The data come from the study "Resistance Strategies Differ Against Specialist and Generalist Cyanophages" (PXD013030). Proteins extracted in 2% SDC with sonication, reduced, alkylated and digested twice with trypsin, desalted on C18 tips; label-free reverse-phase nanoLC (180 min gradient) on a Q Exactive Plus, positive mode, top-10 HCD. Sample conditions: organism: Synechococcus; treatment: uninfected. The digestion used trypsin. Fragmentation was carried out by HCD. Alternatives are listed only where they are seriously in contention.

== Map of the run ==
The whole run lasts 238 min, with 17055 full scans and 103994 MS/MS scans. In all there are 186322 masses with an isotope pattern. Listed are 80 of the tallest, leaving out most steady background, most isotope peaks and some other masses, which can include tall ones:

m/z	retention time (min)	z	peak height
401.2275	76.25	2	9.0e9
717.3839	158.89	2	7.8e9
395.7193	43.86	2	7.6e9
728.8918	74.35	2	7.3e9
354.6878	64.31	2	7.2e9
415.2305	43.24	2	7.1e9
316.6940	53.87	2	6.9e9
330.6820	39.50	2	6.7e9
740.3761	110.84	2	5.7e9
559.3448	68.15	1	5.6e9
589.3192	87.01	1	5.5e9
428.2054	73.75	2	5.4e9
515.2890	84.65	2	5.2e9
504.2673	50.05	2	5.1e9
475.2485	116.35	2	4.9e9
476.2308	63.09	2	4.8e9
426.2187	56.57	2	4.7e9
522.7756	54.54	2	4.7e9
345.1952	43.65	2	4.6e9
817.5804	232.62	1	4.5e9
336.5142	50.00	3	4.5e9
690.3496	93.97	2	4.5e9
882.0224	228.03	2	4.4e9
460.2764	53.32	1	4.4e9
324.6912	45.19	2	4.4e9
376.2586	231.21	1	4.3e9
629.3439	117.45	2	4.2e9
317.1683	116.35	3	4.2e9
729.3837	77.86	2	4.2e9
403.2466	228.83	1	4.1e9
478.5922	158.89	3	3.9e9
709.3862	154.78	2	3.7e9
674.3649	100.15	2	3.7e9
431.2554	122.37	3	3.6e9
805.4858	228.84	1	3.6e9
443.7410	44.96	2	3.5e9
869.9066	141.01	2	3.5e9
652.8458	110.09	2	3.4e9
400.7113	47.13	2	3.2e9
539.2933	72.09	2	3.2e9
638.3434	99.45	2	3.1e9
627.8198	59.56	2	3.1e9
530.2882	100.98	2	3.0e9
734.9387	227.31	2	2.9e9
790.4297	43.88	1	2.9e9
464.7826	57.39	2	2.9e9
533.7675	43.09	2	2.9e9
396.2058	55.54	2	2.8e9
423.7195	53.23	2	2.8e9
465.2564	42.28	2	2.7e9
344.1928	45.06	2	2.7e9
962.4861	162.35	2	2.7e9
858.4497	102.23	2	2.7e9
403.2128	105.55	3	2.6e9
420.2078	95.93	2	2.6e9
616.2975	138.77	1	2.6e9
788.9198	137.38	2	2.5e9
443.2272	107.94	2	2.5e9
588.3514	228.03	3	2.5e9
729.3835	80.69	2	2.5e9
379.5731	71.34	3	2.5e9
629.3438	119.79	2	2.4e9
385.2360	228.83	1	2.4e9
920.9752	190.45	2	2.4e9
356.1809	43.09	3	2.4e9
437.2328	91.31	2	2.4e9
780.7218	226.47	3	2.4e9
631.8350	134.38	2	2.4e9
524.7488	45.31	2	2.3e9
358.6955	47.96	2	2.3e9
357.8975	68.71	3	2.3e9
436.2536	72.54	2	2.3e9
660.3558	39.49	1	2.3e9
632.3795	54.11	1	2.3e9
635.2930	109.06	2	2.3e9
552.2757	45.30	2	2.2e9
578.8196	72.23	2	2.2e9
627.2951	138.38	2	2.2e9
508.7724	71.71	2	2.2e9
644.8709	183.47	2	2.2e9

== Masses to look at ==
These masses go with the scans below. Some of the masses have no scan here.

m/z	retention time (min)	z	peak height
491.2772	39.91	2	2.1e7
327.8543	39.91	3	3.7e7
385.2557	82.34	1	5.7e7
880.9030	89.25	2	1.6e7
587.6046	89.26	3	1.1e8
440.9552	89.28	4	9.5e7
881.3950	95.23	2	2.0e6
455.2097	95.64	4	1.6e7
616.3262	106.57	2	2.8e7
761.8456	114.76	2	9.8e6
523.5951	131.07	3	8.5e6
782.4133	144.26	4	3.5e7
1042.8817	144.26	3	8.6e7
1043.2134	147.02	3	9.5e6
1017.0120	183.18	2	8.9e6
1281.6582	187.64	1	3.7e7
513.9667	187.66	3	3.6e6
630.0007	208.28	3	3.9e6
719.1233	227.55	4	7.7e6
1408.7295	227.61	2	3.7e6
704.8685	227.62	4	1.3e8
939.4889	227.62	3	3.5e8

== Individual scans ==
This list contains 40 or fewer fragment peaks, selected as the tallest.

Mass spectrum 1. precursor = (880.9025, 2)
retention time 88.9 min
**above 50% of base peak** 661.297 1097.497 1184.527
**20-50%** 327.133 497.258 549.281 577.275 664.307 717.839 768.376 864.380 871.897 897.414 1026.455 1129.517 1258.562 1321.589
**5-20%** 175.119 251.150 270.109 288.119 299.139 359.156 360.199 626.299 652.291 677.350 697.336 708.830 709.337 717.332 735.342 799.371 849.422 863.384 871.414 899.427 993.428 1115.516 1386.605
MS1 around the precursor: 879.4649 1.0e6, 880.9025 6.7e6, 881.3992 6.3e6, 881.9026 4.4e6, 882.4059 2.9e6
Peak assignments: 175.119 [y1], 251.150 [int LH], 270.109 [int SAE-H2O], 288.119 [int SAE], 299.139 [a2], 327.133 [b2], 360.199 [y3], 497.258 [y4], 549.281 [a4], 577.275 [b4], 626.299 [y5], 652.291 [y12-H2O²⁺], 661.297 [y12²⁺], 664.307 [b5], 697.336 [y6], 708.830 [y13-H2O²⁺], 709.337 [y13-H2O²⁺ isotope], 717.332 [b6-H2O], 717.839 [y13²⁺], 735.342 [b6], 768.376 [y7], 799.371 [y14²⁺], 864.380 [b7], 871.897 [precursor-H2O²⁺], 897.414 [y8], 993.428 [b8], 1026.455 [y9], 1097.497 [y10], 1184.527 [y11], 1321.589 [y12]
ID: YYLHSAEEAAEHNAR - near certain

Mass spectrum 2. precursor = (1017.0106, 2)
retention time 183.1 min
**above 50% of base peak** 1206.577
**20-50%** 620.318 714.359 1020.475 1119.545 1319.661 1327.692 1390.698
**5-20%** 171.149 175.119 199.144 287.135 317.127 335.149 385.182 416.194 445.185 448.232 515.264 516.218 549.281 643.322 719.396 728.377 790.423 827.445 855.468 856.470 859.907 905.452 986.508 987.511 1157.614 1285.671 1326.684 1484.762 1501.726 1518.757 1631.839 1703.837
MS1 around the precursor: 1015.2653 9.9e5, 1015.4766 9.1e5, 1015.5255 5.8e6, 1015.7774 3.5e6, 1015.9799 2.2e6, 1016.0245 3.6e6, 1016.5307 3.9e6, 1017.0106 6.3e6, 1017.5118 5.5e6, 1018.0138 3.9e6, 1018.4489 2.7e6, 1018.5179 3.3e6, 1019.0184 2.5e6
Peak assignments: 171.149 [a2], 175.119 [y1], 199.144 [b2], 317.127 [int MGQ], 335.149 [y2], 385.182 [int GQQA], 416.194 [int VMGQ], 445.185 [int MGQQ], 448.232 [y3], 515.264 [b5], 549.281 [y4], 620.318 [y5], 643.322 [b6], 714.359 [b7], 790.423 [y7], 827.445 [b8], 905.452 [y8], 1020.475 [y9], 1119.545 [y10], 1206.577 [y11], 1319.661 [y12], 1390.698 [y13], 1501.726 [y14-NH3], 1518.757 [y14], 1703.837 [y16]
ID: VVMGQQAISVDDAVATLC(+57.02)R - near certain

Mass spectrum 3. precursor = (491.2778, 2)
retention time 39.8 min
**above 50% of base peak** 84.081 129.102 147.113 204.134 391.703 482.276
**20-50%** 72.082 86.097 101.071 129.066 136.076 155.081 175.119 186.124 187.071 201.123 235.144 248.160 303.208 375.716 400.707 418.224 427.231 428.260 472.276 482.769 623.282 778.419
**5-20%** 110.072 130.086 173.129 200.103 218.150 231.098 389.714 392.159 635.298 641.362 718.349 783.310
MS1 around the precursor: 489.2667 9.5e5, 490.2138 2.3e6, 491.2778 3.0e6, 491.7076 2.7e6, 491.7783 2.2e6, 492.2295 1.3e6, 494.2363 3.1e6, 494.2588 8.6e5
Peak assignments: 84.081 [imm K-NH3], 86.097 [imm L/I], 110.072 [imm H], 129.102 [y1-H2O], 130.086 [y1-NH3], 147.113 [y1], 186.124 [y2-H2O], 204.134 [y2], 389.714 [b6²⁺], 418.224 [b7²⁺], 482.276 [precursor-H2O²⁺], 482.769 [precursor-NH3²⁺], 641.362 [b5], 778.419 [b6]
ID: ILREEHGK - very likely

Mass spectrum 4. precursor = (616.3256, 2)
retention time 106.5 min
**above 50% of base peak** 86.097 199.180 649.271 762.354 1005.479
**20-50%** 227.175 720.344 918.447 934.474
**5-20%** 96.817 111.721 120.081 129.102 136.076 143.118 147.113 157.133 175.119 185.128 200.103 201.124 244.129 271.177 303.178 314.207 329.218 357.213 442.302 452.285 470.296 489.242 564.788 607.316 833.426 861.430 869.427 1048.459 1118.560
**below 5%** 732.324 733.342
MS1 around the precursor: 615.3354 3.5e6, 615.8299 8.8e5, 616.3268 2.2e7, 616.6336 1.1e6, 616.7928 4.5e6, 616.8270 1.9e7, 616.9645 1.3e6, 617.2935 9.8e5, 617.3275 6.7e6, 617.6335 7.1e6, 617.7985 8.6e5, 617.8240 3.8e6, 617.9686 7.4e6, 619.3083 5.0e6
Peak assignments: 86.097 [imm L/I], 175.119 [y1], 199.180 [a2], 201.124 [int LS], 227.175 [b2], 244.129 [int SGV], 303.178 [y2], 314.207 [b3], 357.213 [int LSGV], 442.302 [a5], 452.285 [b5-H2O], 470.296 [b5], 489.242 [y4], 607.316 [precursor-H2O²⁺], 649.271 [y5], 762.354 [y6], 861.430 [y7], 918.447 [y8], 1005.479 [y9], 1118.560 [y10]
ID: LLSGVIC(+57.02)GEQR - near certain
Likely interfering peptide: AGAVTIATNMAGR (2+, m/z 616.82): 200.103 [b3], 720.344 [y7], 833.426 [y8], 934.474 [y9]

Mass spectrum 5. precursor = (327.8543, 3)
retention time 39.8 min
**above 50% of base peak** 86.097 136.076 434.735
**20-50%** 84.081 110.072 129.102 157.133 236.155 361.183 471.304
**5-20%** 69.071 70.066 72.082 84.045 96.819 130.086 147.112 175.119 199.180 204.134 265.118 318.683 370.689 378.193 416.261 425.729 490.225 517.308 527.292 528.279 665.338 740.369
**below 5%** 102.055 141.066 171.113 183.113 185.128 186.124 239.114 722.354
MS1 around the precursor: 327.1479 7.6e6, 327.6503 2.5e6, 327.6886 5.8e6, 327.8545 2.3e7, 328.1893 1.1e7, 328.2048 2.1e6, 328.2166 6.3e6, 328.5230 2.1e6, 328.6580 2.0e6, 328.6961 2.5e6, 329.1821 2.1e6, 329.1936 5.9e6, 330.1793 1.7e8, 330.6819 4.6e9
Peak assignments: 84.045 [imm E-H2O], 84.081 [imm K-NH3], 86.097 [imm L/I], 102.055 [imm E], 110.072 [imm H], 129.102 [y1-H2O], 130.086 [y1-NH3], 147.112 [y1], 186.124 [y2-H2O], 199.180 [a2], 204.134 [y2], 378.193 [y6²⁺], 425.729 [y7-H2O²⁺], 434.735 [y7²⁺], 528.279 [int LREE]
ID: ILREEHGK - near certain

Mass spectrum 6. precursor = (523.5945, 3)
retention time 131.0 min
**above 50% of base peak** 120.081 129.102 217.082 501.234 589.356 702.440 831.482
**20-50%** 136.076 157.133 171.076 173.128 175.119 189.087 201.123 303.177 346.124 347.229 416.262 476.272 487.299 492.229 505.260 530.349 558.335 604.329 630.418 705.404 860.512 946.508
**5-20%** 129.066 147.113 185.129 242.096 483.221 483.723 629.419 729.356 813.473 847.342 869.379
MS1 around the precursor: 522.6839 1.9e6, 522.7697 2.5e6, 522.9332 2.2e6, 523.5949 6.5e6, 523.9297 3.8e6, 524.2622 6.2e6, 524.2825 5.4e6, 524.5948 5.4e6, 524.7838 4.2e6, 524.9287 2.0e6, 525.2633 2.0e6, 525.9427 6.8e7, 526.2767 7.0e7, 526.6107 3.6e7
Peak assignments: 120.081 [imm F], 175.119 [y1], 303.177 [y3], 416.262 [y4], 487.299 [y5], 558.335 [y6], 705.404 [y7], 847.342 [b7-NH3]
ID: QEFSDKEFAAIGAR - very likely

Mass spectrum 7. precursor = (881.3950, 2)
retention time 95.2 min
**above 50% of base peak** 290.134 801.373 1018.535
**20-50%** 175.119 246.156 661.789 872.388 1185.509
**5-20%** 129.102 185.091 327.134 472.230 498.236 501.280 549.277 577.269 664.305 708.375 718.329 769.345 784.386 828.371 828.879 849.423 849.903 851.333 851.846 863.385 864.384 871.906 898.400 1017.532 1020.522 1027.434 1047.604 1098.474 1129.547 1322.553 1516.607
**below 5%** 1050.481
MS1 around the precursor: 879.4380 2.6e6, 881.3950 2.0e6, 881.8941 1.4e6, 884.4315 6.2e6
Relative to scan 1, this peptide measures about 0.98 Da heavier. Shared peaks include that scan's b2, b4, b5, b7 and y1. Shifted by that mass: that scan's y4 to 498.236, y7 to 769.345, y8 to 898.400, y9 to 1027.434, y10 to 1098.474.
Peak assignments: 175.119 [y1], 246.156 [y2], 327.134 [b2], 498.236 [y4], 549.277 [a4], 577.269 [b4], 661.789 [y12²⁺], 664.305 [b5], 718.329 [y13²⁺], 769.345 [y7], 864.384 [b7], 872.388 [precursor-H2O²⁺], 898.400 [y8], 1027.434 [y9], 1098.474 [y10], 1185.509 [y11], 1322.553 [y12], 1516.607 [b13]
ID: YYLHSAEEAAEHN(+0.98)AR - near certain

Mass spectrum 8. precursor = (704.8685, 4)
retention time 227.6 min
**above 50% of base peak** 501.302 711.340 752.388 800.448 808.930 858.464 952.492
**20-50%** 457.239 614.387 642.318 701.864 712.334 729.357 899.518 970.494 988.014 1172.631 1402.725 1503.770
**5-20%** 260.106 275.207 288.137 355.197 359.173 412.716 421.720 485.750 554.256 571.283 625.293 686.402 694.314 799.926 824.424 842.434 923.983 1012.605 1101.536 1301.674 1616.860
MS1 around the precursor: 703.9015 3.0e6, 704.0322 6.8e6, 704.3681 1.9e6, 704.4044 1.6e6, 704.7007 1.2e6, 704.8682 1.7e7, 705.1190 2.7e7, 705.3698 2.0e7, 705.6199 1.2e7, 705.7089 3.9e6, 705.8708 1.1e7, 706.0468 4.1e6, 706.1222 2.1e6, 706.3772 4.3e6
Peak assignments: 260.106 [int AGM], 275.207 [y2], 288.137 [int GMV], 355.197 [int PEK], 359.173 [int AGMV], 501.302 [y4], 554.256 [b6-NH3], 571.283 [b6], 614.387 [y5], 625.293 [b7-NH3], 642.318 [b7], 701.864 [y12²⁺], 711.340 [b8-H2O], 729.357 [b8], 752.388 [y13²⁺], 799.926 [y14-H2O²⁺], 800.448 [y7], 808.930 [y14²⁺], 824.424 [b9-H2O], 842.434 [b9], 858.464 [y15²⁺], 899.518 [y8], 923.983 [y16²⁺], 952.492 [y17²⁺], 970.494 [b11], 988.014 [y18²⁺], 1012.605 [y9], 1101.536 [b12], 1172.631 [y10], 1301.674 [y11], 1402.725 [y12], 1503.770 [y13], 1616.860 [y14]
ID: SGLQNAASIAGMVLTTEC(+57.02)IVADLPEKK - near certain

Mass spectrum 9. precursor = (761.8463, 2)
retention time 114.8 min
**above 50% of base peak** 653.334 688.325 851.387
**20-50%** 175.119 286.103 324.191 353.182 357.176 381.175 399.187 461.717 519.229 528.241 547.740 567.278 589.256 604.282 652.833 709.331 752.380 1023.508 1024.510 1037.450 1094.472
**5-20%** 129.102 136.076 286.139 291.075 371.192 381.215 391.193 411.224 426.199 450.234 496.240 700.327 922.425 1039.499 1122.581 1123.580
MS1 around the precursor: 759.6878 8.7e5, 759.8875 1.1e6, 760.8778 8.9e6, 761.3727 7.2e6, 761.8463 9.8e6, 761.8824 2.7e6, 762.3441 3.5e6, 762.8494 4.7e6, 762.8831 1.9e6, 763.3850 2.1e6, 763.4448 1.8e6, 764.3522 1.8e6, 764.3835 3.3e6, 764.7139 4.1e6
Peak assignments: no assignments
ID: not identified

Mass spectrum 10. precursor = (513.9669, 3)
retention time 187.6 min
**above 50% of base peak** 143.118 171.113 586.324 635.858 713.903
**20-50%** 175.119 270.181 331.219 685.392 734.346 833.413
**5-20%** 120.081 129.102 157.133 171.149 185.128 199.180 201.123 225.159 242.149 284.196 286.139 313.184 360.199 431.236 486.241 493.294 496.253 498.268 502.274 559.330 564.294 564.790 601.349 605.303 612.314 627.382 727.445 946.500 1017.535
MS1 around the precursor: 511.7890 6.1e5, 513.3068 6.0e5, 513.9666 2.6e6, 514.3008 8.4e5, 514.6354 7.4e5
Peak assignments: 143.118 [a2], 171.113 [b2], 175.119 [y1], 270.181 [b3], 286.139 [int VGE], 331.219 [y2], 493.294 [y8²⁺], 559.330 [y4], 586.324 [y10²⁺], 635.858 [y11²⁺], 685.392 [y12²⁺], 713.903 [y13²⁺]
ID: LGVVGEVIVDIDRR - near certain
Likely interfering peptide: AVIPTIITQVAAGQR (3+, m/z 513.31): 284.196 [b3], 360.199 [y3], 431.236 [y4], 502.274 [y5]

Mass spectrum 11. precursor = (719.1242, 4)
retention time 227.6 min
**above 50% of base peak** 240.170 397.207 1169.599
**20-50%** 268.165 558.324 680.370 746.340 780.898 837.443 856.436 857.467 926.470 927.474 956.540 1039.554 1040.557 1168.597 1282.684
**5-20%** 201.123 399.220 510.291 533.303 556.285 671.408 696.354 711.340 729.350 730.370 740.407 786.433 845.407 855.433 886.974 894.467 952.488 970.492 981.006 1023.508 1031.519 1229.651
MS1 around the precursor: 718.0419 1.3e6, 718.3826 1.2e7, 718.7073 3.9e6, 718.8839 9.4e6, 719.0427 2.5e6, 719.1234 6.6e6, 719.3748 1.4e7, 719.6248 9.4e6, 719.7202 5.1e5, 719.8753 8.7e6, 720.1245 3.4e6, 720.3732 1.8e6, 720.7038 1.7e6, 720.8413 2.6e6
Peak assignments: 397.207 [int ADLP], 399.220 [int IVAD], 558.324 [y4], 671.408 [y5], 711.340 [b8-H2O], 729.350 [b8], 730.370 [y12²⁺], 780.898 [y13²⁺], 786.433 [y6], 837.443 [y14²⁺], 857.467 [y7], 886.974 [y15²⁺], 952.488 [y16²⁺], 956.540 [y8], 970.492 [b11], 981.006 [y17²⁺], 1229.651 [y10]
ID: SGLQNAASIAGMVLTTEC(+57.02)IVADLPEK(+57.02)K - toss-up; SGLQNAASIAGMVLTTEC(+57.02)IVADLPE(+57.02)KK - long shot
The fragments leave the site open.

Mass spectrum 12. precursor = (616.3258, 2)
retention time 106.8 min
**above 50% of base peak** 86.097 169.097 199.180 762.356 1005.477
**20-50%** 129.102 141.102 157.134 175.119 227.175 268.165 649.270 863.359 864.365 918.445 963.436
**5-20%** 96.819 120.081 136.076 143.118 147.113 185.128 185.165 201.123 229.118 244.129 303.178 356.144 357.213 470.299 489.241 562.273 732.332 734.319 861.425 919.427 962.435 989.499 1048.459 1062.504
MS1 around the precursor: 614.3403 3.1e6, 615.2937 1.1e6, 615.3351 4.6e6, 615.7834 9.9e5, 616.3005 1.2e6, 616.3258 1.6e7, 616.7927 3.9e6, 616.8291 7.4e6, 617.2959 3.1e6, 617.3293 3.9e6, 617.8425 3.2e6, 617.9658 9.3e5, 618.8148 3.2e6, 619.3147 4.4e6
Same precursor as scan 4 and at about the same time. The peaks in common include scan 4's y1, y2, y4, y5, y6, y7, y8 and y9.
Peak assignments: 86.097 [imm L/I], 175.119 [y1], 199.180 [a2], 201.123 [int LS], 227.175 [b2], 244.129 [int SGV], 303.178 [y2], 357.213 [int LSGV], 470.299 [b5], 489.241 [y4], 649.270 [y5], 762.356 [y6], 861.425 [y7], 918.445 [y8], 1005.477 [y9]
ID: LLSGVIC(+57.02)GEQR - near certain

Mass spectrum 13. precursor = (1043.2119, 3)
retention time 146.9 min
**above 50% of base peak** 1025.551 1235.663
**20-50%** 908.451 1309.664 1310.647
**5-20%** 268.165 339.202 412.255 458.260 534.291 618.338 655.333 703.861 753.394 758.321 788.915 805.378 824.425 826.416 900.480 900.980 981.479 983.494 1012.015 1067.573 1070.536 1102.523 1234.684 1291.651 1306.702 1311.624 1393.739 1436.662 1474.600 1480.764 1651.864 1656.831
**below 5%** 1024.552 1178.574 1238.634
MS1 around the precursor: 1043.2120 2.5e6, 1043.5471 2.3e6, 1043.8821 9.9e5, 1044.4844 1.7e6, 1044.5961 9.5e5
Peak assignments: 268.165 [int APV], 339.202 [int AAPV], 412.255 [y4], 534.291 [y11²⁺], 618.338 [y13²⁺], 900.980 [y20-H2O²⁺], 1067.573 [y11], 1070.536 [b11], 1235.663 [y13], 1238.634 [b13], 1291.651 [b14-H2O], 1306.702 [y14], 1309.664 [b14], 1393.739 [y15], 1480.764 [y16]
ID: ILSVSPAGEESPAAPVAASSAPAPQ(+0.98)AVTSAPAPK - likely

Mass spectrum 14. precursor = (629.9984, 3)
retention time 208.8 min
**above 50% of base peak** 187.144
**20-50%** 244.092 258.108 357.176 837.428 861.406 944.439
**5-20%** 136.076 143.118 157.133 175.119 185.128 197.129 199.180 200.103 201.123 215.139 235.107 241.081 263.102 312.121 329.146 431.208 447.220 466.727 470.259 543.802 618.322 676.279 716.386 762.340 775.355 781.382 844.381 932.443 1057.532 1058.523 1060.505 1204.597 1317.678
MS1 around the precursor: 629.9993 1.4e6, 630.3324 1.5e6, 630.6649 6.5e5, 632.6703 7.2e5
Peak assignments: 136.076 [imm Y], 187.144 [a2], 197.129 [b2-H2O], 215.139 [b2], 357.176 [int LDQ], 470.259 [int LDQL], 618.322 [y5], 781.382 [y6], 837.428 [y13²⁺], 944.439 [y7], 1057.532 [y8], 1204.597 [y9], 1317.678 [y10]
ID: TLDQLLFLYYNKNDK - near certain

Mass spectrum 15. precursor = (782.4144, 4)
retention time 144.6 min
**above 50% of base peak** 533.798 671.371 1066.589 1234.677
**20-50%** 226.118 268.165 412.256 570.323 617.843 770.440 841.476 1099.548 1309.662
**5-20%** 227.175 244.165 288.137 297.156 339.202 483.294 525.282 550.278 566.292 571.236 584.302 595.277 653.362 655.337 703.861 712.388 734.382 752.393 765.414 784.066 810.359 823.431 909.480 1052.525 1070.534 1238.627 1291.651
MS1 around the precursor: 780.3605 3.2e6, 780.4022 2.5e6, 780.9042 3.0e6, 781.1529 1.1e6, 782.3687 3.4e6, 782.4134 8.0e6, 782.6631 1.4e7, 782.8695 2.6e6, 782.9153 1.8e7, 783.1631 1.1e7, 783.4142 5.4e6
Peak assignments: 226.118 [int PQ], 227.175 [b2], 244.165 [y2], 268.165 [int APV], 297.156 [int APQ], 339.202 [int AAPV], 412.256 [y4], 483.294 [y5], 525.282 [y11-NH3²⁺], 533.798 [y11²⁺], 570.323 [y6], 571.236 [int PAGEES], 584.302 [int PQAVTS], 617.843 [y13²⁺], 653.362 [y14²⁺], 671.371 [y7], 770.440 [y8], 841.476 [y9], 1052.525 [b11-H2O], 1066.589 [y11], 1070.534 [b11], 1234.677 [y13], 1238.627 [b13], 1291.651 [b14-H2O], 1309.662 [b14]
ID: ILSVSPAGEESPAAPVAASSAPAPQAVTSAPAPK - very likely

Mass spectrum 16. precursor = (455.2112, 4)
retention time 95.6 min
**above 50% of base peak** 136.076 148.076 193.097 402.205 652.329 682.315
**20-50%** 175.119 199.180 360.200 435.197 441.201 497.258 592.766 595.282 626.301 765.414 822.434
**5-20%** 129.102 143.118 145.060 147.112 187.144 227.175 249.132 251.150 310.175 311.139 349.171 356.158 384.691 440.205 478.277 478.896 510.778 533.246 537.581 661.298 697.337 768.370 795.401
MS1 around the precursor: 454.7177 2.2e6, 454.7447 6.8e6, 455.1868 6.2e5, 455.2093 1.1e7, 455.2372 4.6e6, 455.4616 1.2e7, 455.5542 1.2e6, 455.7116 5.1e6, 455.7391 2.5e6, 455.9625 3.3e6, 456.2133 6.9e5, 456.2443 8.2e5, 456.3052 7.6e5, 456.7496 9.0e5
Against scan 1, this peptide measures about 57.03 Da heavier. The peaks in common include scan 1's y1, y3, y4, y5, y6 and y7.
Peak assignments: 136.076 [imm Y], 175.119 [y1], 193.097 [a1], 249.132 [y4²⁺], 251.150 [int LH], 349.171 [y6²⁺], 356.158 [a2], 360.200 [y3], 384.691 [y7²⁺], 440.205 [y8-H2O²⁺], 441.201 [y12³⁺], 478.896 [y13³⁺], 497.258 [y4], 533.246 [y14³⁺], 592.766 [y11²⁺], 626.301 [y5], 697.337 [y6], 768.370 [y7]
ID: (+57.02)-YYLHSAEEAAEHNAR - likely; YYLH(+57.02)SAEEAAEHNAR - long shot
The fragments leave the site open.

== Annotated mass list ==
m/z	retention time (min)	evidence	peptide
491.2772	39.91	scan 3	ILREEHGK
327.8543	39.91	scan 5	ILREEHGK
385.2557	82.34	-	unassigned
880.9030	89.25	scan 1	YYLHSAEEAAEHNAR
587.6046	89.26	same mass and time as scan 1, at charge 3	YYLHSAEEAAEHNAR
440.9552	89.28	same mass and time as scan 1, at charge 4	YYLHSAEEAAEHNAR
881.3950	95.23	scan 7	YYLHSAEEAAEHN(+0.98)AR
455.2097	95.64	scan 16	(+57.02)-YYLHSAEEAAEHNAR (uncertain)
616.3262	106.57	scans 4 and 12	LLSGVIC(+57.02)GEQR
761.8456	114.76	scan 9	unassigned
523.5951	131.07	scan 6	QEFSDKEFAAIGAR
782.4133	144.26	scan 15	ILSVSPAGEESPAAPVAASSAPAPQAVTSAPAPK
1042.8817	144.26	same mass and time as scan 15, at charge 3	ILSVSPAGEESPAAPVAASSAPAPQAVTSAPAPK
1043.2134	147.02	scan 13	ILSVSPAGEESPAAPVAASSAPAPQ(+0.98)AVTSAPAPK (uncertain)
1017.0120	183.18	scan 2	VVMGQQAISVDDAVATLC(+57.02)R
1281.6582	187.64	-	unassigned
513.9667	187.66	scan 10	LGVVGEVIVDIDRR
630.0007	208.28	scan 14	TLDQLLFLYYNKNDK
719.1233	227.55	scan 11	SGLQNAASIAGMVLTTEC(+57.02)IVADLPEK(+57.02)K (only a guess)
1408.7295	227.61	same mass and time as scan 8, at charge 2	SGLQNAASIAGMVLTTEC(+57.02)IVADLPEKK
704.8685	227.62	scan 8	SGLQNAASIAGMVLTTEC(+57.02)IVADLPEKK
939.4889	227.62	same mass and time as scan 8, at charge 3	SGLQNAASIAGMVLTTEC(+57.02)IVADLPEKK